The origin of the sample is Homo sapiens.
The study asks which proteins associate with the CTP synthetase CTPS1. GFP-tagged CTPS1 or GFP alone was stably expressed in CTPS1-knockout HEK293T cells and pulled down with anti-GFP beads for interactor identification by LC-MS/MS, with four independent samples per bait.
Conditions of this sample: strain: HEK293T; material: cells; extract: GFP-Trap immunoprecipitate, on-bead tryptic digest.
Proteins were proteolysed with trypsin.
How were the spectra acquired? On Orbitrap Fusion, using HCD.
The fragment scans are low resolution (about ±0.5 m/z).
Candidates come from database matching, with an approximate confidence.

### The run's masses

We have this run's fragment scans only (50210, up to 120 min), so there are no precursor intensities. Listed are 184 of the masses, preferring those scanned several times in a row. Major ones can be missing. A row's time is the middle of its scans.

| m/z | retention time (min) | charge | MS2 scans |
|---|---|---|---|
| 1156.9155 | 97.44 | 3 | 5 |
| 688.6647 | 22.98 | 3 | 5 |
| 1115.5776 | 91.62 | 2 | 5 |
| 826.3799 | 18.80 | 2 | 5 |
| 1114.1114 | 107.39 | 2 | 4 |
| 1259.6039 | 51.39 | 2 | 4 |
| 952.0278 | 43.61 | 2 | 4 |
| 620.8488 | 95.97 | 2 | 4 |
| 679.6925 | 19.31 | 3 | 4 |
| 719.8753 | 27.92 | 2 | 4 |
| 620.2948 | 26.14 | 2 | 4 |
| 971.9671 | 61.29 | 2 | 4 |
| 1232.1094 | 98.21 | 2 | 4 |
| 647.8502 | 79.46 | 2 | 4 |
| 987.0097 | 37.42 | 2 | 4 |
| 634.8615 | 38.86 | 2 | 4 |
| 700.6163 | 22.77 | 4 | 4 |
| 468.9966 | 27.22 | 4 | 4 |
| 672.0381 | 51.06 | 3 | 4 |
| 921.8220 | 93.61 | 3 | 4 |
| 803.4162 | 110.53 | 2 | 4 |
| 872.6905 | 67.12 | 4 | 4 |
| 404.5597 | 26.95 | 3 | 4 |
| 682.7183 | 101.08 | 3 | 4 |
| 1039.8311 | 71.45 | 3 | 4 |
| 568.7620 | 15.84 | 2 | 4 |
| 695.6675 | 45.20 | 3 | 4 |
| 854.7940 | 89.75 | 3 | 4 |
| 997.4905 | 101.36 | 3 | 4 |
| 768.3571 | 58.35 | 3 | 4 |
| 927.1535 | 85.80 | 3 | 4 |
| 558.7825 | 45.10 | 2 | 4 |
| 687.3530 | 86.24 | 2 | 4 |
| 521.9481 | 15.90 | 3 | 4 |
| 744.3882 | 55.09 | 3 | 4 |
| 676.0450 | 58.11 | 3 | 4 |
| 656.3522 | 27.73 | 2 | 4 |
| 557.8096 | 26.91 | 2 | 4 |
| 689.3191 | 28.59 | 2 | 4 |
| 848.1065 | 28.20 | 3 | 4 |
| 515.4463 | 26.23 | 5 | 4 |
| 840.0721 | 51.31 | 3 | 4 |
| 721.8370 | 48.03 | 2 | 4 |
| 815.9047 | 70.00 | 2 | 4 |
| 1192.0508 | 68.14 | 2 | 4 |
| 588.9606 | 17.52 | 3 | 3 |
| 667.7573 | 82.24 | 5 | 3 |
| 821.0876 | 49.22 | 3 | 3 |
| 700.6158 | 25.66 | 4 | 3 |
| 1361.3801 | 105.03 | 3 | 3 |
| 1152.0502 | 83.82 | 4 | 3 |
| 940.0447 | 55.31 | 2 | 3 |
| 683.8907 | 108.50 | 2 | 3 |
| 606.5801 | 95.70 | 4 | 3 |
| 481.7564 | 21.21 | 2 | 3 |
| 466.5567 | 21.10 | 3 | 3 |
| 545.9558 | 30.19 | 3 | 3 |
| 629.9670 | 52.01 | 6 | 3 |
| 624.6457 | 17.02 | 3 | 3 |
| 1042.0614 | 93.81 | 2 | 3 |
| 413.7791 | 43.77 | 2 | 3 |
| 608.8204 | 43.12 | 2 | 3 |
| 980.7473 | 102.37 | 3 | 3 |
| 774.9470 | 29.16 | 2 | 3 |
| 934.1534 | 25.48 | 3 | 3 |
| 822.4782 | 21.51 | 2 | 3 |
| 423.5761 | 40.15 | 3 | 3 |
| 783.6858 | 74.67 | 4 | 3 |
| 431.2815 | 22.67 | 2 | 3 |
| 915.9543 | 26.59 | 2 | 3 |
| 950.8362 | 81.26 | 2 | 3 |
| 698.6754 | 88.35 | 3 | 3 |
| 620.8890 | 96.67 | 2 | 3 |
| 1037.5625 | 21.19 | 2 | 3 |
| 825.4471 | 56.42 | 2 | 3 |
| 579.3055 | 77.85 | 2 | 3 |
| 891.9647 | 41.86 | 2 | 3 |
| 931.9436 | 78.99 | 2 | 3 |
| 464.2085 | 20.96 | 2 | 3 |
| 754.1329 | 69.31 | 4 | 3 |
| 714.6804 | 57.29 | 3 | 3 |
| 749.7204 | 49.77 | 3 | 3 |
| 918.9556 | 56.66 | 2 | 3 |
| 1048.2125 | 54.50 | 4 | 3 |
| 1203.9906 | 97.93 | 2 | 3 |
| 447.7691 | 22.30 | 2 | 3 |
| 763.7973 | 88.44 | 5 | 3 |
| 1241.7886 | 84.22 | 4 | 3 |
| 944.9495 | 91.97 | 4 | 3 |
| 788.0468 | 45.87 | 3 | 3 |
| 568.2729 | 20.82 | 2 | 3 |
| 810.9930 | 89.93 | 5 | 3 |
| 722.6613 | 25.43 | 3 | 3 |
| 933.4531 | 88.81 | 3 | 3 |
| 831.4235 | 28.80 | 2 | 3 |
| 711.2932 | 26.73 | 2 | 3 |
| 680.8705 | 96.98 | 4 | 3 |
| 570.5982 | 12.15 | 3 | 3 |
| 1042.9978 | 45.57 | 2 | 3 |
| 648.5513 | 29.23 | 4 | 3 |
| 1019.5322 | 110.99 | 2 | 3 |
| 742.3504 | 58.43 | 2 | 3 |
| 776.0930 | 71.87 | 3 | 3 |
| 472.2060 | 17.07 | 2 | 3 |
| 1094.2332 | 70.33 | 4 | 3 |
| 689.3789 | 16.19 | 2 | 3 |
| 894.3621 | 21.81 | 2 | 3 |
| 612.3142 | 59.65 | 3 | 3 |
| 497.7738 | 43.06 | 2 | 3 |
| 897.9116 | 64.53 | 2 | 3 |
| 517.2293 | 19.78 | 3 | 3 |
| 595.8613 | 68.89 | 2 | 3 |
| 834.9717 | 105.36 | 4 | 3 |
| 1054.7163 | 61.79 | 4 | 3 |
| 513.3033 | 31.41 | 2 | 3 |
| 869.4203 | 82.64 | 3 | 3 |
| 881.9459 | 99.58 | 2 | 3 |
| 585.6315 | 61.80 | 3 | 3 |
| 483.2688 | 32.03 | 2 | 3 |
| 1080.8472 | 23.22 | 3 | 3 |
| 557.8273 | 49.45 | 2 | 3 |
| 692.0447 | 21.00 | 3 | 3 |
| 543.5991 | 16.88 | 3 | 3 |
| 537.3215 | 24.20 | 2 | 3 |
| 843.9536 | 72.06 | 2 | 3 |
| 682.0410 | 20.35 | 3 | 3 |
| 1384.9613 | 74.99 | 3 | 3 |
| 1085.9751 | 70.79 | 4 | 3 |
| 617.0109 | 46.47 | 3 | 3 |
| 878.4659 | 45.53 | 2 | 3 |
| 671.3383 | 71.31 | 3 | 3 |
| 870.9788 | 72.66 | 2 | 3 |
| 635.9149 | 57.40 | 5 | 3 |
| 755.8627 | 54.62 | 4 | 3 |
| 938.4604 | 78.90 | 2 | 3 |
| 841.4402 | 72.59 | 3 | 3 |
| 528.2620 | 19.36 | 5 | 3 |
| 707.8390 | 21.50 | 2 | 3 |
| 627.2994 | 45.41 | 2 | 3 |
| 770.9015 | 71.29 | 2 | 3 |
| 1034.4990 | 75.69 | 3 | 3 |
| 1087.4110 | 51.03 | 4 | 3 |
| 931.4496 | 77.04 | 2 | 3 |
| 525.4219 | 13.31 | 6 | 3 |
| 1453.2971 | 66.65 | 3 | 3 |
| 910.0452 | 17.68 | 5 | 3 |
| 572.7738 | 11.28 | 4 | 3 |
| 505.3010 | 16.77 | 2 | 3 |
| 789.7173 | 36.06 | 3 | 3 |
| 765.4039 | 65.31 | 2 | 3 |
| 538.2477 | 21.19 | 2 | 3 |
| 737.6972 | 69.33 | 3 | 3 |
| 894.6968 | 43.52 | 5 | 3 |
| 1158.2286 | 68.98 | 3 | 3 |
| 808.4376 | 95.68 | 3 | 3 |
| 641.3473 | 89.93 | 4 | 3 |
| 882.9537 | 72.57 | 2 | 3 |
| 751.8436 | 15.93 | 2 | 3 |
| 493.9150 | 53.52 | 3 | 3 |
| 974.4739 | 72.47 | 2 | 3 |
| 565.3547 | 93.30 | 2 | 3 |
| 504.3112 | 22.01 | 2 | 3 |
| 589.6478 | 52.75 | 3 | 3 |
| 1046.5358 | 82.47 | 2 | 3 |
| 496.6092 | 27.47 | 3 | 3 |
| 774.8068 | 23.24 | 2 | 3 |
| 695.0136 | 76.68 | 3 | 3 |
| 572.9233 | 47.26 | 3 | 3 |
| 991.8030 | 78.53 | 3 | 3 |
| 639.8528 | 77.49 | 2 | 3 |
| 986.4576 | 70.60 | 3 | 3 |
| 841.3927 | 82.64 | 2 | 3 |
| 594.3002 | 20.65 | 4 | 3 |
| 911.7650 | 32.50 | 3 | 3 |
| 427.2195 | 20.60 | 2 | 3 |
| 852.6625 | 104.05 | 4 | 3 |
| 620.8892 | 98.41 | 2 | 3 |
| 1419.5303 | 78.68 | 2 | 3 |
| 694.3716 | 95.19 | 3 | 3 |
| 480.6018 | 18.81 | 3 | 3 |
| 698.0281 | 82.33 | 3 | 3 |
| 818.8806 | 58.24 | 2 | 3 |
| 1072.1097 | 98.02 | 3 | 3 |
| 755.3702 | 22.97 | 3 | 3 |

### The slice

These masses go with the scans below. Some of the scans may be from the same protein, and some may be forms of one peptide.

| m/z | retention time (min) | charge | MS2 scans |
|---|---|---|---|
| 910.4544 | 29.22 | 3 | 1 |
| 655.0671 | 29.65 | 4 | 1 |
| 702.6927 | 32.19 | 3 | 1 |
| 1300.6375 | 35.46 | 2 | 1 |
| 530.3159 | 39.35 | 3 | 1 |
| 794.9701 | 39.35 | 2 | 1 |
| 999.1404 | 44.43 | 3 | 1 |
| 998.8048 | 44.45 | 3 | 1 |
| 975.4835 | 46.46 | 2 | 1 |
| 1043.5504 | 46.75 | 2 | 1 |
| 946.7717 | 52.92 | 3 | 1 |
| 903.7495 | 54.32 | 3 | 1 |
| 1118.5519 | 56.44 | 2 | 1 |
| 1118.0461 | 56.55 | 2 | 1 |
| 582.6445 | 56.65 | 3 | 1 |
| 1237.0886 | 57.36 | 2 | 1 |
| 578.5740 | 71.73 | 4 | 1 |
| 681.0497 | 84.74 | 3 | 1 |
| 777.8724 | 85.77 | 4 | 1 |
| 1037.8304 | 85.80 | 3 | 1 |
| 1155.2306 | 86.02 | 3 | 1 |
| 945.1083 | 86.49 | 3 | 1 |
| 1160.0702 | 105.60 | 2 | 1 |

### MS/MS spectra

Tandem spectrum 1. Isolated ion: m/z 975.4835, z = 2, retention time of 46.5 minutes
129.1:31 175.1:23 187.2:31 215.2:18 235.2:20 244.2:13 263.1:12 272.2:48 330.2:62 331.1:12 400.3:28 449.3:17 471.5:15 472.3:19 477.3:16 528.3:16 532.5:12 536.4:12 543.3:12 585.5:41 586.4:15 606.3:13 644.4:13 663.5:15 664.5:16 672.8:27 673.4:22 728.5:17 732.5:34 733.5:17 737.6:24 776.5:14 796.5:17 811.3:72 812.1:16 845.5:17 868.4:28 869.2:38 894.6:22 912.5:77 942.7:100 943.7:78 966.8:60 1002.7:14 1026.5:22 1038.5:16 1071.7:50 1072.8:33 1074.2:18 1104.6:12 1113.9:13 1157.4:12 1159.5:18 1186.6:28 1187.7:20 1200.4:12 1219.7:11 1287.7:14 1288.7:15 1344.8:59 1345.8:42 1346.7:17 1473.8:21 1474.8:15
Putative peptide: DVDFEGTDEPIFGKKPR
Conf.: 99%
Also possible: n/a
Protein: Exosome RNA helicase MTR4 (MTREX, P42285)
Peak labels: y1 at 175.1; y2 at 272.2; y3 at 400.3; y5 at 585.5; y6 at 732.5; y7 at 845.5; y8 at 942.7; y9 at 1071.7; y9^2 at 536.4; y10 at 1186.6; y11 at 1287.7; y11^2 at 644.4; y12 at 1344.8; y13 at 1473.8; y13^2 at 737.6; y14^2 at 811.3; y15^2 at 868.4; b2 at 215.2; b3 at 330.2; b4 at 477.3; b5 at 606.3; b6 at 663.5; a2 at 187.2; a4 at 449.3; p-H2O^2 at 966.8; y5 isotope at 586.4; y6 isotope at 733.5; y9 isotope at 1072.8; y10 isotope at 1187.7; y12 isotope at 1345.8; y13 isotope at 1474.8

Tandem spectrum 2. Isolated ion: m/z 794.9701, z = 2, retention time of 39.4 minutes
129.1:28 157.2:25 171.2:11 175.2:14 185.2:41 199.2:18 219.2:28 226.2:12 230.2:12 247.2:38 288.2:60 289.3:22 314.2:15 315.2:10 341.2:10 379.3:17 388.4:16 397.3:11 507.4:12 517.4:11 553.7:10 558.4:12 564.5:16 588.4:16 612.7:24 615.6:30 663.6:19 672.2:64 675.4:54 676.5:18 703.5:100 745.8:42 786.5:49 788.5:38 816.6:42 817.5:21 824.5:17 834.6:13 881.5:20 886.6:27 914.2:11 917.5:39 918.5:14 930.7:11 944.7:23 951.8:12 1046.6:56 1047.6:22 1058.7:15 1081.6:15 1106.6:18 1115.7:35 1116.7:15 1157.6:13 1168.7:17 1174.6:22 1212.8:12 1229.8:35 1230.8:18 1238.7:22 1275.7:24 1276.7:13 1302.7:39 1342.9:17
Putative peptide: VFLNGNKLPVKGFR
Conf.: 99%
Also possible: n/a
Protein: DNA topoisomerase 2-alpha (TOP2A, P11388)
Peak labels: y1 at 175.2; y3 at 379.3; y4 at 507.4; y6 at 703.5; y7 at 816.6; y8 at 944.7; y9 at 1058.7; y10 at 1115.7; y10^2 at 558.4; y11 at 1229.8; y11^2 at 615.6; y12 at 1342.9; y12^2 at 672.2; y13^2 at 745.8; b2 at 247.2; b8 at 886.6; y1-H2O at 157.2; y5-H2O at 588.4; y11-NH3 at 1212.8; a2 at 219.2; y7 isotope at 817.5; y10 isotope at 1116.7; y11 isotope at 1230.8

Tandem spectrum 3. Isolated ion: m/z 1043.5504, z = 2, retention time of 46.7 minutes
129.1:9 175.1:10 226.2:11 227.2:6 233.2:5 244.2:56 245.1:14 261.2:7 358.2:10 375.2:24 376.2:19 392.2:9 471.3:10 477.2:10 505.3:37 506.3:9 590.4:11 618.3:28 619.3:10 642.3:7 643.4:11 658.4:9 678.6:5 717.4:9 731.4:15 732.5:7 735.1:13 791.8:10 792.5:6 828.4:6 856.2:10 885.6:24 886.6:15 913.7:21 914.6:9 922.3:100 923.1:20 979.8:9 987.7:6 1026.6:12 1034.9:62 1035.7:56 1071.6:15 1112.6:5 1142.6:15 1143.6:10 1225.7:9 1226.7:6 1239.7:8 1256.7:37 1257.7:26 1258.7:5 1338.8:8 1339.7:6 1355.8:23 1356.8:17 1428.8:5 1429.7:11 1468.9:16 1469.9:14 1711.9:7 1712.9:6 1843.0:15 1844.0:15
Putative peptide: IFDEILVNAADNKQRDPK
Conf.: 99%
Also possible: n/a
Protein: DNA topoisomerase 2-alpha (TOP2A, P11388)
Peak labels: y2 at 244.2; y5 at 643.4; y7 at 885.6; y9 at 1071.6; y10 at 1142.6; y11 at 1256.7; y12 at 1355.8; y12^2 at 678.6; y13 at 1468.9; y13^2 at 735.1; y14^2 at 791.8; y15^2 at 856.2; y16^2 at 913.7; b2 at 261.2; b3 at 376.2; b4 at 505.3; b5 at 618.3; b6 at 731.4; b16 at 1843.0; b16^2 at 922.3; y1-H2O at 129.1; y2-H2O at 226.2; y11-NH3 at 1239.7; y12-NH3 at 1338.8; b3-H2O at 358.2; a2 at 233.2; a4 at 477.2; a5 at 590.4; p-H2O^2 at 1034.9; b4 isotope at 506.3; b5 isotope at 619.3; b6 isotope at 732.5; y7 isotope at 886.6; y10 isotope at 1143.6; y11 isotope at 1257.7; y12-NH3 isotope at 1339.7; y12 isotope at 1356.8; y13 isotope at 1469.9; b16 isotope at 1844.0

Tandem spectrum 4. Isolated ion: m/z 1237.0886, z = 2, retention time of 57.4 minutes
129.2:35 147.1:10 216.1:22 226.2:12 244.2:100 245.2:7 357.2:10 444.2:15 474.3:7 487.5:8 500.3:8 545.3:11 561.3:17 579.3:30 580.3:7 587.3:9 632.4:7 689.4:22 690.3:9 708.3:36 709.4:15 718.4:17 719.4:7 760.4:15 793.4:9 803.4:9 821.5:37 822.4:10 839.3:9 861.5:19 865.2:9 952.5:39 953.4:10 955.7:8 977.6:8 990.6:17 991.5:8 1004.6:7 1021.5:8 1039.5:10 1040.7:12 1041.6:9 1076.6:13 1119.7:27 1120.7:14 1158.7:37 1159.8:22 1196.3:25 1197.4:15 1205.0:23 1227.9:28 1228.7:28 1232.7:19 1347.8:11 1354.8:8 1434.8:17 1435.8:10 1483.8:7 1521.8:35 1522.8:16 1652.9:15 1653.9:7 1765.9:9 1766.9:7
Putative peptide: SFSKEELMSSDLEETAGSTSIPK
Conf.: 99%
Also possible: n/a
Protein: Nucleolar protein 56 (NOP56, O00567)
Peak labels: y1 at 147.1; y2 at 244.2; y3 at 357.2; y4 at 444.2; y5 at 545.3; y6 at 632.4; y7 at 689.4; y8 at 760.4; y9 at 861.5; y10 at 990.6; y12 at 1232.7; y13 at 1347.8; y14 at 1434.8; y15 at 1521.8; y16 at 1652.9; y17 at 1765.9; y20^2 at 1076.6; b5 at 579.3; b6 at 708.3; b7 at 821.5; b8 at 952.5; b9 at 1039.5; b12 at 1354.8; b13 at 1483.8; y1-H2O at 129.2; y2-H2O at 226.2; b5-H2O at 561.3; b7-H2O at 803.4; b9-H2O at 1021.5; a7 at 793.4; b5 isotope at 580.3; b6 isotope at 709.4; b7 isotope at 822.4; b8 isotope at 953.4; y10 isotope at 991.5; y14 isotope at 1435.8; y15 isotope at 1522.8; y16 isotope at 1653.9

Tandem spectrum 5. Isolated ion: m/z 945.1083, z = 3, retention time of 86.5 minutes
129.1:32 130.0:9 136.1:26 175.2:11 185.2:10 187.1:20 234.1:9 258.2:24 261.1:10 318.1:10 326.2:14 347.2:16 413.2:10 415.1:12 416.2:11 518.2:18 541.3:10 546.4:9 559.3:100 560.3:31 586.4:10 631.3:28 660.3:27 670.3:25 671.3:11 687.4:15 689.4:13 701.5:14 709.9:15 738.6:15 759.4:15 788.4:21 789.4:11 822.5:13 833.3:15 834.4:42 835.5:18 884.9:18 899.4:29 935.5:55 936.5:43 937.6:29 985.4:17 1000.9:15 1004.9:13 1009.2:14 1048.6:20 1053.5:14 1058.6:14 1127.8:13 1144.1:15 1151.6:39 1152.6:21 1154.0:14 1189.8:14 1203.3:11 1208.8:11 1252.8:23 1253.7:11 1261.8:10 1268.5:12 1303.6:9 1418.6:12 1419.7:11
Putative peptide: AGEMELKPFNGEDYTCITFQPDLSK
Conf.: 99%
Also possible: n/a
Protein: DNA topoisomerase 2-alpha (TOP2A, P11388)
Peak labels: y2 at 234.1; y3 at 347.2; y5 at 559.3; y6 at 687.4; y7 at 834.4; y8 at 935.5; y9 at 1048.6; y10 at 1151.6; y11 at 1252.8; b2 at 129.1; b3 at 258.2; b5 at 518.2; b6 at 631.3; b7 at 759.4; b12 at 1303.6; b13 at 1418.6; b13^2 at 709.9; y5-H2O at 541.3; b9-H2O at 985.4; Imm-Y at 136.1; y5 isotope at 560.3; y7 isotope at 835.5; y10 isotope at 1152.6; y11 isotope at 1253.7; b13 isotope at 1419.7

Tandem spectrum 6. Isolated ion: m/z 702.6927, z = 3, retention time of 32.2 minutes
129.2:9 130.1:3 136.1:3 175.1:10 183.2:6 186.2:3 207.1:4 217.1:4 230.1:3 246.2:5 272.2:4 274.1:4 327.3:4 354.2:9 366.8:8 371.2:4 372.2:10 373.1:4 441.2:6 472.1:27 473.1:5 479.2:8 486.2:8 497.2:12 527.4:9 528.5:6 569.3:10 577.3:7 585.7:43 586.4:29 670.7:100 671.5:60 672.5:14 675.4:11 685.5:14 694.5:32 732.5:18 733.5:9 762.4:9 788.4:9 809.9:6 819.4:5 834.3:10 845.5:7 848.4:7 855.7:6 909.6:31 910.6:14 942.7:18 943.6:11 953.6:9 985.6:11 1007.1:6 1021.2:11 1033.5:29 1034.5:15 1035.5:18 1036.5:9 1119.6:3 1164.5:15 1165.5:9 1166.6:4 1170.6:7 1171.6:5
Against scan 1, this peptide measures about 156.10 Da heavier. The peaks in common include that scan's y1, y6, y7 and y8. Moved by the same mass: scan 1's b2 to 371.2 (b3 here), b3 to 486.2 (b4 here), b5 to 762.4 (b6 here), b6 to 819.4 (b7 here).
Putative peptide: RDVDFEGTDEPIFGKKPR
Conf.: 99%
Also possible: n/a
Protein: Exosome RNA helicase MTR4 (MTREX, P42285)
Peak labels: y1 at 175.1; y6 at 732.5; y6^2 at 366.8; y7 at 845.5; y8 at 942.7; y8^2 at 472.1; b3 at 371.2; b3^2 at 186.2; b4 at 486.2; b6 at 762.4; b7 at 819.4; b9 at 1035.5; b10 at 1164.5; y9-H2O^2 at 527.4; b3-NH3 at 354.2; a1 at 129.2; y5 or y10-NH3^2 at 585.7; y6 isotope at 733.5; y8 isotope at 943.6; b9 isotope at 1036.5; b10 isotope at 1165.5

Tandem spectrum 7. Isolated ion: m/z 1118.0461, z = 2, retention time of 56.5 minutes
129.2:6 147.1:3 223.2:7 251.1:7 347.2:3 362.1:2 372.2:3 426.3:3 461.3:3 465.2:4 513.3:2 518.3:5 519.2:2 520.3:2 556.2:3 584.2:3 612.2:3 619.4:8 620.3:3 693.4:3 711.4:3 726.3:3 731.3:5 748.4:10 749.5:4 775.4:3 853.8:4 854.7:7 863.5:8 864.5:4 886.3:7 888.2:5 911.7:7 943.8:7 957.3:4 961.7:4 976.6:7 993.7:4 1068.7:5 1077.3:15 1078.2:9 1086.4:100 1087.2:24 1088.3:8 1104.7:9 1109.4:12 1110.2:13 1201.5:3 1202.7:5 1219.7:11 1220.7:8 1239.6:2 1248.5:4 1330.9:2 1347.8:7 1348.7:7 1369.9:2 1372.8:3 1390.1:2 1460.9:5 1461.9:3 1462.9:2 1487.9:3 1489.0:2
Putative peptide: SYVDM(ox)YLKDKLDETGNSLK
Conf.: 99%
Also possible: n/a
Protein: DNA topoisomerase 2-alpha (TOP2A, P11388)
Peak labels: y1 at 147.1; y3 at 347.2; y4 at 461.3; y5 at 518.3; y6 at 619.4; y7 at 748.4; y8 at 863.5; y9 at 976.6; y10 at 1104.7; y11 at 1219.7; y12 at 1347.8; y13 at 1460.9; b2 at 251.1; b4 at 465.2; b5 at 612.2; b6 at 775.4; b11 at 1372.8; b12 at 1487.9; y1-H2O at 129.2; y11-NH3 at 1202.7; a2 at 223.2; a5 at 584.2; p-H2O^2 at 1109.4; y5 isotope at 519.2; y6 isotope at 620.3; y7 isotope at 749.5; y8 isotope at 864.5; y11 isotope at 1220.7; y12 isotope at 1348.7; y13 isotope at 1461.9; b12 isotope at 1489.0

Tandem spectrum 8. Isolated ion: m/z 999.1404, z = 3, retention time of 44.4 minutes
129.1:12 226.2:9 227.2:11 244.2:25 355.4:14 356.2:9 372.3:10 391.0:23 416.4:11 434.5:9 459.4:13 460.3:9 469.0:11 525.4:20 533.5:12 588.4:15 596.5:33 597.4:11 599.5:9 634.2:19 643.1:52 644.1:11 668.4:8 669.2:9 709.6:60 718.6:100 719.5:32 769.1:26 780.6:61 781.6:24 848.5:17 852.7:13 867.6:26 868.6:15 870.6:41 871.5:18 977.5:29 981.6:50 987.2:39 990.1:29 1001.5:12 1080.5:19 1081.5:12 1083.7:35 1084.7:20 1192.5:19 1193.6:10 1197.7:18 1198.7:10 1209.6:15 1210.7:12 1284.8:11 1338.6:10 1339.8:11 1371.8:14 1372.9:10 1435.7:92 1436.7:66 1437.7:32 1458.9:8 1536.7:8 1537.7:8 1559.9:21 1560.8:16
Putative peptide: RLAALALASSENSSSTPEECEEMSEKPK as its M+1 isotope
Conf.: 99%
Also possible: n/a
Protein: Nucleolar protein 56 (NOP56, O00567)
Peak labels: y2 at 244.2; y3 at 372.3; y5 at 588.4; y6 at 719.5; y7 at 848.5; y8 at 977.5; y9 at 1080.5; y10 at 1209.6; y11 at 1338.6; y12 at 1435.7; y12^2 at 718.6; y13 at 1536.7; y13^2 at 769.1; b5 at 525.4; b6 at 596.5; b7 at 709.6; b7^2 at 355.4; b8^2 at 391.0; b9 at 867.6; b9^2 at 434.5; b11 at 1083.7; b12 at 1197.7; b12^2 at 599.5; b13 at 1284.8; b13^2 at 643.1; b14 at 1371.8; b15 at 1458.9; b16 at 1559.9; y2-H2O at 226.2; y2-NH3 at 227.2; y10-NH3 at 1192.5; a1 or y1-H2O at 129.1; b8 or b16^2 at 780.6; b6 isotope at 597.4; b9 isotope at 868.6; y9 isotope at 1081.5; b11 isotope at 1084.7; y10-NH3 isotope at 1193.6; b12 isotope at 1198.7; y10 isotope at 1210.7; b14 isotope at 1372.9; y12 isotope at 1436.7; y13 isotope at 1537.7; b16 isotope at 1560.8

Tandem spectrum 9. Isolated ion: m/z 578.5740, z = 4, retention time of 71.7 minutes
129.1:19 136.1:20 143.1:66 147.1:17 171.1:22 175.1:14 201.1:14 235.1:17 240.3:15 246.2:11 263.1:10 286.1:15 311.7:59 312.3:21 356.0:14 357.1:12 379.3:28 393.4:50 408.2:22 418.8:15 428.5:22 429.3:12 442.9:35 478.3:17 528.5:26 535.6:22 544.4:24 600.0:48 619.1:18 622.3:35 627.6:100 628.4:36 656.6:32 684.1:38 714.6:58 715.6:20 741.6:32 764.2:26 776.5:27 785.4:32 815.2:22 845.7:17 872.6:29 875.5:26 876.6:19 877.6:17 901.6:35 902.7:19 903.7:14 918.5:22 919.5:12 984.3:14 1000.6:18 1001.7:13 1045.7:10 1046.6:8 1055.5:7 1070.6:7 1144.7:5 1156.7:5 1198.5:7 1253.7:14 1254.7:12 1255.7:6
Putative peptide: GGRHVDYVADQIVTKLVDVVK
Conf.: 99%
Also possible: n/a
Protein: DNA topoisomerase 2-alpha (TOP2A, P11388)
Peak labels: y1 at 147.1; y2 at 246.2; y8 at 901.6; y9 at 1000.6; y13^2 at 714.6; y14^2 at 764.2; y15^2 at 845.7; b4 at 408.2; b6 at 622.3; b6^2 at 311.7; b7 at 785.4; b7^2 at 393.4; b8^2 at 442.9; b9^2 at 478.3; b10 at 1070.6; b10^2 at 535.6; b11 at 1198.5; b11^2 at 600.0; b18^2 at 984.3; y1-H2O at 129.1; b12^2 or b18^3 at 656.6; Imm-Y at 136.1; y8 isotope at 902.7; y9 isotope at 1001.7

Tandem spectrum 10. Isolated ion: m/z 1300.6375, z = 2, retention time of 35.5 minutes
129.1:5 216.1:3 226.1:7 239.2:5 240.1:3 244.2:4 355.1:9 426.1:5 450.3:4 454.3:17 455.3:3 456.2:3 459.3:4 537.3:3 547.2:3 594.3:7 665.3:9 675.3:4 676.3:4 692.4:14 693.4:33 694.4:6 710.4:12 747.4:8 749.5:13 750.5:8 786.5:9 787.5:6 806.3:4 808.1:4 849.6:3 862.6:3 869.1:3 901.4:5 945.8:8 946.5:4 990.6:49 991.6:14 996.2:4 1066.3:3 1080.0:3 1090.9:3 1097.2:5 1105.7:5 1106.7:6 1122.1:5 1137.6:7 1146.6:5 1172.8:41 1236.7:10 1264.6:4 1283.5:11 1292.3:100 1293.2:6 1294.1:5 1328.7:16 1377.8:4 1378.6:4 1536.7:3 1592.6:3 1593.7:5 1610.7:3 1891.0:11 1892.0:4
Putative peptide: QKPQEVPQENGMEDPSISFSKPK
Conf.: 90%
Also possible: n/a
Protein: Nucleolar protein 56 (NOP56, O00567)
Peak labels: y2 at 244.2; y4 at 459.3; y6 at 693.4; y9 at 990.6; y10 at 1105.7; y14 at 1536.7; y17 at 1891.0; y21^2 at 1172.8; y22^2 at 1236.7; b6 at 710.4; b14 at 1610.7; y1-H2O at 129.1; y2-H2O at 226.1; y3-NH3 at 355.1; y6-NH3 at 676.3; b2-H2O at 239.2; b5-NH3 at 594.3; b6-H2O at 692.4; b14-H2O at 1592.6; b14-NH3 at 1593.7; a4 at 454.3; y6 isotope at 694.4; y9 isotope at 991.6; y17 isotope at 1892.0

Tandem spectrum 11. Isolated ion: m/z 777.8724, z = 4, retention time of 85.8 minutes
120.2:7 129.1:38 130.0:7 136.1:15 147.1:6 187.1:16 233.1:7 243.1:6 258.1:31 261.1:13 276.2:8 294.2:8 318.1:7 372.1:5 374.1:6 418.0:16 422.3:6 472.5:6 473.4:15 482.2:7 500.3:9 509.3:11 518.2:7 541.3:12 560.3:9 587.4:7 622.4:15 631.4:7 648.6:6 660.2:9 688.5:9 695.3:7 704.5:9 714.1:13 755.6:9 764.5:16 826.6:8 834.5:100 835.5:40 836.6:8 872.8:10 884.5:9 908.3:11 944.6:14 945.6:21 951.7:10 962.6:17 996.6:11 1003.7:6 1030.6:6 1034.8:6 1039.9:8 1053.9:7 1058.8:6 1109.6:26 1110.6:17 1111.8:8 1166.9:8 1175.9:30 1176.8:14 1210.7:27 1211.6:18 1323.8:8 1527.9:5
Relative to scan 5, this peptide measures about 275.16 Da heavier. Shared peaks include scan 5's b2, b3, b5 and b6. Moved by the same mass: scan 5's y2 to 509.3 (y4 here), y3 to 622.4 (y5 here), y5 to 834.5 (y7 here), y6 to 962.6 (y8 here), y7 to 1109.6 (y9 here).
Putative peptide: AGEMELKPFNGEDYTCITFQPDLSKFK
Conf.: 99%
Also possible: n/a
Protein: DNA topoisomerase 2-alpha (TOP2A, P11388)
Peak labels: y1 at 147.1; y2 at 294.2; y3 at 422.3; y4 at 509.3; y5 at 622.4; y7 at 834.5; y7^2 at 418.0; y8 at 962.6; y8^2 at 482.2; y9 at 1109.6; y10 at 1210.7; y11 at 1323.8; y12^2 at 714.1; y13 at 1527.9; y13^2 at 764.5; y17^2 at 996.6; y20^2 at 1175.9; b2 at 129.1; b3 at 258.1; b5 at 518.2; b6 at 631.4; b9 at 1003.7; y2-H2O at 276.2; y13-H2O^2 at 755.6; b16-H2O^2 at 884.5; Imm-F at 120.2; Imm-Y at 136.1; y7 isotope at 835.5; y9 isotope at 1110.6; y10 isotope at 1211.6

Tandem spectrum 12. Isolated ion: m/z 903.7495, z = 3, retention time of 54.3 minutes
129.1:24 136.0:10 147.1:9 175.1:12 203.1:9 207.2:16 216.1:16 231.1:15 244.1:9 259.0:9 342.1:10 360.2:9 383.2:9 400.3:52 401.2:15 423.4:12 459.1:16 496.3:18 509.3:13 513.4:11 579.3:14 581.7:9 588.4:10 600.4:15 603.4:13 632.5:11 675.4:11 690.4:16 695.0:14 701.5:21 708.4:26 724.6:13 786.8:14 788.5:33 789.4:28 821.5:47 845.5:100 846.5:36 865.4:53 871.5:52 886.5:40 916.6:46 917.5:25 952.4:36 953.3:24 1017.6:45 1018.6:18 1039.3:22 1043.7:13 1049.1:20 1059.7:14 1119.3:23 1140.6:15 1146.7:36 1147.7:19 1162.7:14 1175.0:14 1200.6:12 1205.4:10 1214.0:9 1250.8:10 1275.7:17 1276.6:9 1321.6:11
Against scan 4, the neutral mass is about 236.06 Da heavier. Recurring here: scan 4's b5, b6, b7 and b8.
Putative peptide: SFSKEELMSS(ph)DLEETAGSTSIPKR
Conf.: 80%
Also possible: SFSKEELMS(ph)SDLEETAGSTSIPKR (prob. 15%)
Protein: Nucleolar protein 56 (NOP56, O00567)
Peak labels (top candidate): y1 at 175.1; y3 at 400.3; y4 at 513.4; y5 at 600.4; y6 at 701.5; y7 at 788.5; y8 at 845.5; y8^2 at 423.4; y9 at 916.6; y10 at 1017.6; y10^2 at 509.3; y11 at 1146.7; y12 at 1275.7; y13^2 at 695.0; b5 at 579.3; b6 at 708.4; b7 at 821.5; b8 at 952.4; b11 at 1321.6; b6-H2O at 690.4; a2 at 207.2; p-H3PO4^3 at 871.5; y3 isotope at 401.2; y8 isotope at 846.5; y9 isotope at 917.5; b8 isotope at 953.3; y10 isotope at 1018.6; y11 isotope at 1147.7; y12 isotope at 1276.6

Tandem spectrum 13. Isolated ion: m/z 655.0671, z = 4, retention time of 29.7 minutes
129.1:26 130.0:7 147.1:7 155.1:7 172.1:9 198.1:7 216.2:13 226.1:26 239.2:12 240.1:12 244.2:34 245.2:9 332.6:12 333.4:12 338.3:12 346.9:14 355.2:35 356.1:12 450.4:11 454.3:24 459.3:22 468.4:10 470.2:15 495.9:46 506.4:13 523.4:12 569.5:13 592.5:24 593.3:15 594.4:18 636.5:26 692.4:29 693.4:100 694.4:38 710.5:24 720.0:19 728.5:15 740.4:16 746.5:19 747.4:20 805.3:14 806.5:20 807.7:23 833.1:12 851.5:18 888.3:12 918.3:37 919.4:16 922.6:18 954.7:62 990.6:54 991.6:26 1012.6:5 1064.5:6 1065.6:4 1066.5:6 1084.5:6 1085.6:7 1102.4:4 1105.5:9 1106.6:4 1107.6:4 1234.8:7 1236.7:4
Compared with scan 10, the neutral mass is about 16.98 Da heavier. The peaks in common include scan 10's b6, y2, y4, y6, y9 and y10.
Putative peptide: QKPQEVPQEN(deam)GM(ox)EDPSISFSKPK
Conf.: 80%
Also possible: QKPQEVPQ(deam)ENGM(ox)EDPSISFSKPK (prob. 15%)
Protein: Nucleolar protein 56 (NOP56, O00567)
Peak labels (top candidate): y1 at 147.1; y2 at 244.2; y4 at 459.3; y6 at 693.4; y7 at 806.5; y9 at 990.6; y9^2 at 495.9; y10 at 1105.5; y11 at 1234.8; y13^2 at 720.0; y17^2 at 954.7; b6 at 710.5; b8^2 at 468.4; b9 at 1064.5; y2-H2O at 226.1; y15-H2O^2 at 833.1; b2-H2O at 239.2; b2-NH3 at 240.1; b5-NH3 at 594.4; b14-H2O^2 at 805.3; b2^2 or y1-H2O at 129.1; b12^2 or b6-H2O at 692.4; y6 isotope at 694.4; y9 isotope at 991.6; b9 isotope at 1065.6; y10 isotope at 1106.6

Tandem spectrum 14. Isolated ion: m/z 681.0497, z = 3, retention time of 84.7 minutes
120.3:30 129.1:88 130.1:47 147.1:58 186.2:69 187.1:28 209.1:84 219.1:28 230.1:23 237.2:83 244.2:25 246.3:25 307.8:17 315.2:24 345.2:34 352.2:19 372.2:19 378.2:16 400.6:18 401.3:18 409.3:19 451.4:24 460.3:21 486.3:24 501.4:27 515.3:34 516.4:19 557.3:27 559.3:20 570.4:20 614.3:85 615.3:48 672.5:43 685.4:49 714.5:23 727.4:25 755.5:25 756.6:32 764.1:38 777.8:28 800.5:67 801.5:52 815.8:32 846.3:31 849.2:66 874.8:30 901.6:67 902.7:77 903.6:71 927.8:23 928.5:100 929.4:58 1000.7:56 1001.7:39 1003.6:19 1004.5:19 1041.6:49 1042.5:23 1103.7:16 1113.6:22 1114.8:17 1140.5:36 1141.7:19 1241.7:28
Against scan 9, the neutral mass is about 270.14 Da lighter. Recurring here: scan 9's y1, y2, y8, y9, y13^2 and y14^2. Shifted by that mass, divided by the ion's charge: scan 9's b6 to 352.2 (b3 here), b7 to 515.3 (b4 here), b8^2 to 307.8 (b5^2 here), b11 to 928.5 (b8 here), b18^2 to 849.2 (b15^2 here).
Putative peptide: HVDYVADQIVTKLVDVVK
Conf.: 99%
Also possible: n/a
Protein: DNA topoisomerase 2-alpha (TOP2A, P11388)
Peak labels: y1 at 147.1; y2 at 246.3; y3 at 345.2; y4 at 460.3; y5 at 559.3; y6 at 672.5; y8 at 901.6; y9 at 1000.7; y10^2 at 557.3; y10^3 at 372.2; y13^2 at 714.5; y14^2 at 764.1; b2 at 237.2; b3 at 352.2; b4 at 515.3; b5 at 614.3; b5^2 at 307.8; b8 at 928.5; b9 at 1041.6; b10 at 1140.5; b11 at 1241.7; b15^2 at 849.2; y1-H2O at 129.1; b2-H2O at 219.1; a2 at 209.1; b12^2 or b6 at 685.4; b7 or y7 at 800.5; b8 isotope at 929.4; y9 isotope at 1001.7; b9 isotope at 1042.5; b10 isotope at 1141.7

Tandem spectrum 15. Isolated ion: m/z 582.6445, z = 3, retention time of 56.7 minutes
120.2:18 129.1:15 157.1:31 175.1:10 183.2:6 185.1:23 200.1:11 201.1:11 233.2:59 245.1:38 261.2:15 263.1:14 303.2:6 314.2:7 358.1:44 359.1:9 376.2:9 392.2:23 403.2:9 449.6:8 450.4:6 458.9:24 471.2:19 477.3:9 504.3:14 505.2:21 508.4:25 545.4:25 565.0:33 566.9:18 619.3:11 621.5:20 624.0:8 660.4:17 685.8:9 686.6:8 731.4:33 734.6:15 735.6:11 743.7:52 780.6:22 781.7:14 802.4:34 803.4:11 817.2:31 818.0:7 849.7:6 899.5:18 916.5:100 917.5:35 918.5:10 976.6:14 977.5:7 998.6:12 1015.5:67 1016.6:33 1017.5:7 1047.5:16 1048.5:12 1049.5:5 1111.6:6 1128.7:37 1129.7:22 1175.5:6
Compared with scan 3, this peptide measures about 340.17 Da lighter. Shared peaks include scan 3's b2, b3 and b4. Shifted by that mass: that scan's y5 to 303.2 (y2 here), y7 to 545.4 (y4 here), y10 to 802.4 (y7 here), y11 to 916.5 (y8 here), y13 to 1128.7 (y10 here).
Putative peptide: IFDEILVNAADNKQR
Conf.: 99%
Also possible: n/a
Protein: DNA topoisomerase 2-alpha (TOP2A, P11388) (or a close relative)
Peak labels: y1 at 175.1; y2 at 303.2; y4 at 545.4; y5 at 660.4; y7 at 802.4; y8 at 916.5; y8^2 at 458.9; y10 at 1128.7; y10^2 at 565.0; y11^2 at 621.5; y12^2 at 685.8; y13^2 at 743.7; y14^2 at 817.2; b2 at 261.2; b3 at 376.2; b4 at 505.2; y1-H2O at 157.1; y8-NH3 at 899.5; y10-NH3 at 1111.6; y13-H2O^2 at 734.6; b3-H2O at 358.1; a2 at 233.2; a4 at 477.3; y9^2 or b9^2 at 508.4; y6 or b6 at 731.4; b9-NH3 or y9-NH3 at 998.6; y9 or b9 at 1015.5; Imm-F at 120.2; b3-H2O isotope at 359.1; y7 isotope at 803.4; y8 isotope at 917.5; y10 isotope at 1129.7

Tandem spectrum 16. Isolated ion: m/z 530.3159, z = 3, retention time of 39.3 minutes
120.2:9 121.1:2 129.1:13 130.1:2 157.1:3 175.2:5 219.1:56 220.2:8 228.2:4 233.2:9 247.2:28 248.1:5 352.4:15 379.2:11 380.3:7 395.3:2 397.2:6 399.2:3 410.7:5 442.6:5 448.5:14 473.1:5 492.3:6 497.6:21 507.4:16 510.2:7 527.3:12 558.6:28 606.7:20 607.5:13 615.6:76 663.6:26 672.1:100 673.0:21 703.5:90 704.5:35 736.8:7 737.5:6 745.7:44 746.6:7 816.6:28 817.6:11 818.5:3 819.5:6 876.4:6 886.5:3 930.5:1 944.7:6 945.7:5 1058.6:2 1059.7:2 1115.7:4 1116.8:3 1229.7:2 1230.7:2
The same neutral mass as scan 2, at another charge and at about the same time. The peaks in common include that scan's y8, y9, y10, y10^2, y11, y11^2, y12^2 and y13^2.
Putative peptide: VFLNGNKLPVKGFR
Conf.: 99%
Also possible: n/a
Protein: DNA topoisomerase 2-alpha (TOP2A, P11388)
Peak labels: y1 at 175.2; y3 at 379.2; y4 at 507.4; y6 at 703.5; y6^2 at 352.4; y7 at 816.6; y8 at 944.7; y8^2 at 473.1; y9 at 1058.6; y10 at 1115.7; y10^2 at 558.6; y11 at 1229.7; y11^2 at 615.6; y11^3 at 410.7; y12^2 at 672.1; y12^3 at 448.5; y13^2 at 745.7; y13^3 at 497.6; b2 at 247.2; b8 at 886.5; b9^2 at 492.3; y1-H2O at 157.1; y12-NH3^2 at 663.6; a2 at 219.1; Imm-F at 120.2; y6 isotope at 704.5; y7 isotope at 817.6; y8 isotope at 945.7; y9 isotope at 1059.7; y10 isotope at 1116.8; y11 isotope at 1230.7

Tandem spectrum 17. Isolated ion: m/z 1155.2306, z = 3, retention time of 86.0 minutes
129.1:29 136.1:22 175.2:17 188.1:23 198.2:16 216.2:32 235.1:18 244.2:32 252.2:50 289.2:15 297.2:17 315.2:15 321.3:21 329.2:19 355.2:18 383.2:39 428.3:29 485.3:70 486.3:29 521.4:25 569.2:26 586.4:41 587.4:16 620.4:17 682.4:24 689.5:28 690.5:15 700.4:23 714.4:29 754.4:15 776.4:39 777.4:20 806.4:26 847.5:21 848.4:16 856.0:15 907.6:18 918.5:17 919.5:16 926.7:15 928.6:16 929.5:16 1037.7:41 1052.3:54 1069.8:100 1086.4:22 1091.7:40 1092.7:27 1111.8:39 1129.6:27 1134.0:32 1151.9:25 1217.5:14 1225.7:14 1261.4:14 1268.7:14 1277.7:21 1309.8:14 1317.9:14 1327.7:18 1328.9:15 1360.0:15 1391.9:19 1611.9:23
Putative peptide: NHMWIFVNALIENPTFDSQTKEN(deam)M(ox)TLQPK
Conf.: 20%
Also possible: NHMWIFVNALIENPTFDSQTKENM(ox)TLQ(deam)PK (prob. 15%); NHMWIFVNALIENPTFDSQ(deam)TKENM(ox)TLQPK (prob. 15%); NHMWIFVNALIEN(deam)PTFDSQTKENM(ox)TLQPK (prob. 15%); another sequence or form (prob. 35%)
Protein: DNA topoisomerase 2-alpha (TOP2A, P11388), if the peptide is right
Peak labels (top candidate): y2 at 244.2; y4 at 485.3; y5 at 586.4; y7 at 848.4; y22^2 at 1268.7; y24^2 at 1391.9; b2 at 252.2; b3 at 383.2; b4 at 569.2; b5 at 682.4; b19^2 at 1129.6; y1-H2O at 129.1; b2-NH3 at 235.1; a3 or y3-NH3 at 355.2; b7 or y24^3 at 928.6; y4 isotope at 486.3; y5 isotope at 587.4

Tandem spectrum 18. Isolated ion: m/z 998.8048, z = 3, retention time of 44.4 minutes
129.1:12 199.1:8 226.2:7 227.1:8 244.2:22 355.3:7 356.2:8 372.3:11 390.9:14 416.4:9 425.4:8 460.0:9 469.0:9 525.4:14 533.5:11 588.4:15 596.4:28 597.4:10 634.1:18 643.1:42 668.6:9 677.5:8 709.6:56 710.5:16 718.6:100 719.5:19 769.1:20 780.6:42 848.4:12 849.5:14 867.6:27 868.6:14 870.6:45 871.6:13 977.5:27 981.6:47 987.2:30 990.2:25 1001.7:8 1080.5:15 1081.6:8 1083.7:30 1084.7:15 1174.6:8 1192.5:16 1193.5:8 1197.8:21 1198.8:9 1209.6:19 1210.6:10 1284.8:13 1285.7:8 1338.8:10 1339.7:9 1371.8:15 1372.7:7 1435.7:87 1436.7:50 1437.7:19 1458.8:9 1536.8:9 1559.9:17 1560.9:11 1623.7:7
Putative peptide: RLAALALASSENSSSTPEECEEMSEKPK
Conf.: 99%
Also possible: n/a
Protein: Nucleolar protein 56 (NOP56, O00567)
Peak labels: y2 at 244.2; y3 at 372.3; y5 at 588.4; y6 at 719.5; y7 at 848.4; y8 at 977.5; y9 at 1080.5; y10 at 1209.6; y11 at 1338.8; y12 at 1435.7; y12^2 at 718.6; y13 at 1536.8; y13^2 at 769.1; y14 at 1623.7; b5 at 525.4; b6 at 596.4; b7 at 709.6; b8^2 at 390.9; b9 at 867.6; b11 at 1083.7; b12 at 1197.8; b13 at 1284.8; b13^2 at 643.1; b14 at 1371.8; b15 at 1458.8; b16 at 1559.9; y2-H2O at 226.2; y2-NH3 at 227.1; y10-NH3 at 1192.5; b14-H2O^2 at 677.5; y1-H2O or a1 at 129.1; b8 or b16^2 at 780.6; b6 isotope at 597.4; b7 isotope at 710.5; b9 isotope at 868.6; y9 isotope at 1081.6; b11 isotope at 1084.7; y10-NH3 isotope at 1193.5; b12 isotope at 1198.8; y10 isotope at 1210.6; b13 isotope at 1285.7; y11 isotope at 1339.7; b14 isotope at 1372.7; y12 isotope at 1436.7; b16 isotope at 1560.9

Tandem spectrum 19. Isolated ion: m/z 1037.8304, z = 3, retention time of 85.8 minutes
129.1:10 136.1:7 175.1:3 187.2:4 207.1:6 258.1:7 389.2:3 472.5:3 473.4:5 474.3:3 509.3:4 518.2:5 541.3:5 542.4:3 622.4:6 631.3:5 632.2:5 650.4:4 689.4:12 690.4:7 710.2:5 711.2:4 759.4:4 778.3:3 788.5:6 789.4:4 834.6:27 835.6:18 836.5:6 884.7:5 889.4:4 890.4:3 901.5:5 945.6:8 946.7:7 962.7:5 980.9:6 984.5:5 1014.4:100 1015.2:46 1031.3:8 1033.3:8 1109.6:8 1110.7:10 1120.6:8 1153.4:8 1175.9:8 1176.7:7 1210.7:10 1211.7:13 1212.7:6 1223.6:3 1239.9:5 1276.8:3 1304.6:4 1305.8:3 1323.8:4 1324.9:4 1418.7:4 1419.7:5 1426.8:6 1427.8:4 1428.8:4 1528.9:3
Putative peptide: AGEMELKPFNGEDYTCITFQPDLSKFK as its M+3 isotope
Conf.: 70%
Also possible: AGEMELKPFN(deam)GEDYTCITFQPDLSKFK as its M+2 isotope (prob. 30%)
Protein: DNA topoisomerase 2-alpha (TOP2A, P11388)
Peak labels (top candidate): y4 at 509.3; y5 at 622.4; y7 at 834.6; y8 at 962.7; y9 at 1109.6; y10 at 1210.7; y11 at 1323.8; y12 at 1426.8; b2 at 129.1; b3 at 258.1; b4 at 389.2; b5 at 518.2; b6 at 631.3; b7 at 759.4; b13 at 1418.7; y8-NH3 at 945.6; p-H2O^3 at 1031.3; Imm-Y at 136.1; y7 isotope at 835.6; y12 isotope at 1427.8

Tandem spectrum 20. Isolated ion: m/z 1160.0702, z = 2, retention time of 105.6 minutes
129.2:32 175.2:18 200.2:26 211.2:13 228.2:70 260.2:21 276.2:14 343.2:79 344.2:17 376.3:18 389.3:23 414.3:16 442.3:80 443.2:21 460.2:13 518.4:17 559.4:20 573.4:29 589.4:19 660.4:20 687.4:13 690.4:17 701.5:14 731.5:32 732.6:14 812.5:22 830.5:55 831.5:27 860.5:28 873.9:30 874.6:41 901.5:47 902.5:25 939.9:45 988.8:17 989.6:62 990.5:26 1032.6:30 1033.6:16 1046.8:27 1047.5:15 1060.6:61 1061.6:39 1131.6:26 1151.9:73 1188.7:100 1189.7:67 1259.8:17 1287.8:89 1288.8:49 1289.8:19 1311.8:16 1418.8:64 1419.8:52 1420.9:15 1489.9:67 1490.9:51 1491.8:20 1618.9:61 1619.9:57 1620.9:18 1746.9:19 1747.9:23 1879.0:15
Putative peptide: NLDVMKEAMVQAEEAAAEITR
Conf.: 99%
Also possible: n/a
Protein: Nucleolar protein 56 (NOP56, O00567)
Peak labels: y1 at 175.2; y2 at 276.2; y3 at 389.3; y4 at 518.4; y5 at 589.4; y6 at 660.4; y7 at 731.5; y8 at 860.5; y9 at 989.6; y10 at 1060.6; y11 at 1188.7; y12 at 1287.8; y13 at 1418.8; y14 at 1489.9; y15 at 1618.9; y16 at 1746.9; y16^2 at 873.9; y17^2 at 939.9; y19^2 at 1046.8; b2 at 228.2; b3 at 343.2; b4 at 442.3; b5 at 573.4; b6 at 701.5; b7 at 830.5; b8 at 901.5; b9 at 1032.6; b10 at 1131.6; b11 at 1259.8; b2-NH3 at 211.2; b7-H2O at 812.5; a2 at 200.2; a4 at 414.3; b4 isotope at 443.2; y7 isotope at 732.6; b7 isotope at 831.5; b8 isotope at 902.5; y9 isotope at 990.5; b9 isotope at 1033.6; y10 isotope at 1061.6; y11 isotope at 1189.7; y12 isotope at 1288.8; y13 isotope at 1419.8; y14 isotope at 1490.9; y15 isotope at 1619.9; y16 isotope at 1747.9

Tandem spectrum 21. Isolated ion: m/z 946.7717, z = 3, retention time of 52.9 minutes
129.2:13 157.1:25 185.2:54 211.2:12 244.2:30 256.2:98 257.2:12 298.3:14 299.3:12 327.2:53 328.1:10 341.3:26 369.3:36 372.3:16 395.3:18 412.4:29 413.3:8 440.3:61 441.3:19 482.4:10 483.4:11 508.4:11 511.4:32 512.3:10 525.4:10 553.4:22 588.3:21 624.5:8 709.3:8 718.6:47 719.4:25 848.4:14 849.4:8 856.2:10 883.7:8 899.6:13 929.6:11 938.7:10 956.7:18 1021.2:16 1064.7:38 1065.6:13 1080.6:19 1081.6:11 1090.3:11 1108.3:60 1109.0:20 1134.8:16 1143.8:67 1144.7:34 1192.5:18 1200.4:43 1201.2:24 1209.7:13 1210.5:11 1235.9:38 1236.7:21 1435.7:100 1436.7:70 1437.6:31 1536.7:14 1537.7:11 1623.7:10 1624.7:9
Compared with scan 18, the neutral mass is about 156.10 Da lighter. Recurring here: scan 18's y6, y7, y9, y10, y12, y12^2, y13 and y14. Moved by the same mass: scan 18's b5 to 369.3 (b4 here), b6 to 440.3 (b5 here), b7 to 553.4 (b6 here).
Putative peptide: LAALALASSENSSSTPEECEEMSEKPK
Conf.: 99%
Also possible: n/a
Protein: Nucleolar protein 56 (NOP56, O00567)
Peak labels: y2 at 244.2; y3 at 372.3; y5 at 588.3; y6 at 719.4; y7 at 848.4; y9 at 1080.6; y10 at 1209.7; y12 at 1435.7; y12^2 at 718.6; y13 at 1536.7; y14 at 1623.7; y15^2 at 856.2; y16^2 at 899.6; y17^2 at 956.7; y18^2 at 1021.2; y19^2 at 1064.7; y20^2 at 1108.3; y21^2 at 1143.8; y22^2 at 1200.4; y23^2 at 1235.9; b2 at 185.2; b3 at 256.2; b4 at 369.3; b5 at 440.3; b6 at 553.4; b7 at 624.5; y1-H2O at 129.2; y4-H2O at 483.4; y10-NH3 at 1192.5; a2 at 157.1; a4 at 341.3; a5 at 412.4; a6 at 525.4; b5 isotope at 441.3; y7 isotope at 849.4; y9 isotope at 1081.6; y10 isotope at 1210.5; y12 isotope at 1436.7; y13 isotope at 1537.7; y14 isotope at 1624.7

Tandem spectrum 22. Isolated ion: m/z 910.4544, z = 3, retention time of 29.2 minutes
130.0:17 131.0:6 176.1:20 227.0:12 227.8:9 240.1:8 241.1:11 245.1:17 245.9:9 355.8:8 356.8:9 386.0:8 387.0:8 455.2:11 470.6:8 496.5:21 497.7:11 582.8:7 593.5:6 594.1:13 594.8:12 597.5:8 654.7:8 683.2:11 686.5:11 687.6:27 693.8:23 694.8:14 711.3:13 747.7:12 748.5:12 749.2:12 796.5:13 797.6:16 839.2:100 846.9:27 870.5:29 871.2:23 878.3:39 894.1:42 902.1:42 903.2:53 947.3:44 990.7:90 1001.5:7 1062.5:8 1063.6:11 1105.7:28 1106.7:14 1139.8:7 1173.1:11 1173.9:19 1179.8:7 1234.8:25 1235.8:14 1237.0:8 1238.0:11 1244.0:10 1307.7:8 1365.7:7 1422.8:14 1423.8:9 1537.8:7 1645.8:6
Putative peptide: KQ(deam)KPQEVPQENGMEDPSISFSKPK
Conf.: 40%
Also possible: KQKPQEVPQEN(deam)GMEDPSISFSKPK (prob. 30%); KQKPQ(deam)EVPQENGMEDPSISFSKPK (prob. 25%)
Protein: Nucleolar protein 56 (NOP56, O00567)
Peak labels (top candidate): y9 at 990.7; y10 at 1105.7; y11 at 1234.8; y12 at 1365.7; y13 at 1422.8; b2^2 at 130.0; b10^2 at 597.5; b11 at 1307.7; b11^2 at 654.7; b12^2 at 683.2; b13^2 at 748.5; b15^2 at 870.5; b19^2 at 1062.5; b21^2 at 1179.8; b22^2 at 1244.0; b5-H2O at 593.5; y10 isotope at 1106.7; y11 isotope at 1235.8; y13 isotope at 1423.8

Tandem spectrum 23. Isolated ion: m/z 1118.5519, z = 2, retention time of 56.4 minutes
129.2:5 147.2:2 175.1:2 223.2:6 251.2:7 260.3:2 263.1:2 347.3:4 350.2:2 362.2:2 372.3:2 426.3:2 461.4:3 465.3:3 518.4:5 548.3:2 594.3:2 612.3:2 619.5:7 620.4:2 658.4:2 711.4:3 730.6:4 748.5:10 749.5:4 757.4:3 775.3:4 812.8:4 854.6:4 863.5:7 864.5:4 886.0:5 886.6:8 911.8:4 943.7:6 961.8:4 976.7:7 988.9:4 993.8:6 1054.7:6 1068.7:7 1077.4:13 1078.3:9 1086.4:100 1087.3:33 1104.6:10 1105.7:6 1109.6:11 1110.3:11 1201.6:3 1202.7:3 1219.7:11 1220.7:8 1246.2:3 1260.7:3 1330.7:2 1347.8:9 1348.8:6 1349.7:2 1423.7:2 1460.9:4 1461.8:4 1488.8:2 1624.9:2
Putative peptide: SYVDM(ox)YLKDKLDETGNSLK as its M+1 isotope
Conf.: 99%
Also possible: n/a
Protein: DNA topoisomerase 2-alpha (TOP2A, P11388)
Peak labels: y1 at 147.2; y2 at 260.3; y3 at 347.3; y4 at 461.4; y5 at 518.4; y6 at 619.5; y7 at 748.5; y8 at 863.5; y9 at 976.7; y10 at 1104.6; y11 at 1219.7; y12 at 1347.8; y13 at 1460.9; y15^2 at 886.0; y16^2 at 943.7; b2 at 251.2; b3 at 350.2; b4 at 465.3; b5 at 612.3; b6 at 775.3; y1-H2O at 129.2; y11-H2O at 1201.6; y11-NH3 at 1202.7; y12-NH3 at 1330.7; b5-H2O at 594.3; b6-H2O at 757.4; a2 at 223.2; y6 isotope at 620.4; y7 isotope at 749.5; y8 isotope at 864.5; y10 isotope at 1105.7; y11 isotope at 1220.7; y12 isotope at 1348.8; y13 isotope at 1461.8

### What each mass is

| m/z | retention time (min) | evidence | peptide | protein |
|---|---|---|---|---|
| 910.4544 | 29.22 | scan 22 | KQ(deam)KPQEVPQENGMEDPSISFSKPK (site uncertain) | NOP56 |
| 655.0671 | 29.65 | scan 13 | QKPQEVPQEN(deam)GM(ox)EDPSISFSKPK (site uncertain) | NOP56 |
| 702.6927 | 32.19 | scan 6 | RDVDFEGTDEPIFGKKPR | MTREX |
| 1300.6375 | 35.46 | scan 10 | QKPQEVPQENGMEDPSISFSKPK | NOP56 |
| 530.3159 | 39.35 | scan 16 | VFLNGNKLPVKGFR | TOP2A |
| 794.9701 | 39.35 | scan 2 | VFLNGNKLPVKGFR | TOP2A |
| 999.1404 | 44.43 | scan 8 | RLAALALASSENSSSTPEECEEMSEKPK as its M+1 isotope | NOP56 |
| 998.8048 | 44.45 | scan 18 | RLAALALASSENSSSTPEECEEMSEKPK | NOP56 |
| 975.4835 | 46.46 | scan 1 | DVDFEGTDEPIFGKKPR | MTREX |
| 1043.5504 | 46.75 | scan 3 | IFDEILVNAADNKQRDPK | TOP2A |
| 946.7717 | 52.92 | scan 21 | LAALALASSENSSSTPEECEEMSEKPK | NOP56 |
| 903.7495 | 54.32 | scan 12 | SFSKEELMSS(ph)DLEETAGSTSIPKR (site uncertain) | NOP56 |
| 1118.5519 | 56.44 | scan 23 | SYVDM(ox)YLKDKLDETGNSLK as its M+1 isotope | TOP2A |
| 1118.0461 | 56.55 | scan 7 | SYVDM(ox)YLKDKLDETGNSLK | TOP2A |
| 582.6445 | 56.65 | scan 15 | IFDEILVNAADNKQR | TOP2A (or a close relative) |
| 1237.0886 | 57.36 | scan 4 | SFSKEELMSSDLEETAGSTSIPK | NOP56 |
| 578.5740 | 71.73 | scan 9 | GGRHVDYVADQIVTKLVDVVK | TOP2A |
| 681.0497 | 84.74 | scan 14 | HVDYVADQIVTKLVDVVK | TOP2A |
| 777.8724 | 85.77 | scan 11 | AGEMELKPFNGEDYTCITFQPDLSKFK | TOP2A |
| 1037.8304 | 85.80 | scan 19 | AGEMELKPFNGEDYTCITFQPDLSKFK as its M+3 isotope (uncertain) | TOP2A |
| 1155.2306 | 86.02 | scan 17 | NHMWIFVNALIENPTFDSQTKEN(deam)M(ox)TLQPK (only a guess) | TOP2A, if the peptide is right |
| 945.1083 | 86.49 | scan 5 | AGEMELKPFNGEDYTCITFQPDLSK | TOP2A |
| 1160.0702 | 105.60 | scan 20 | NLDVMKEAMVQAEEAAAEITR | NOP56 |

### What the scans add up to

- Scans 1 and 6: 2 peptides of Exosome RNA helicase MTR4 (MTREX, P42285). These scans cover residues 64-81 of its 1042 residues.
- Scans 2, 3, 5, 7, 9, 11, 14, 15, 16, 19 and 23: 8 peptides of DNA topoisomerase 2-alpha (TOP2A, P11388). These scans cover residues 84-101, 201-227, 255-287 and 322-342 of its 1531 residues. 1 of the peptides could also come from a close relative. Scan 17 may belong here too.
- Scans 4, 8, 10, 12, 13, 18, 20, 21 and 22: 7 peptides of Nucleolar protein 56 (NOP56, O00567). These scans cover residues 417-437, 453-480, 484-507 and 511-534 of its 594 residues.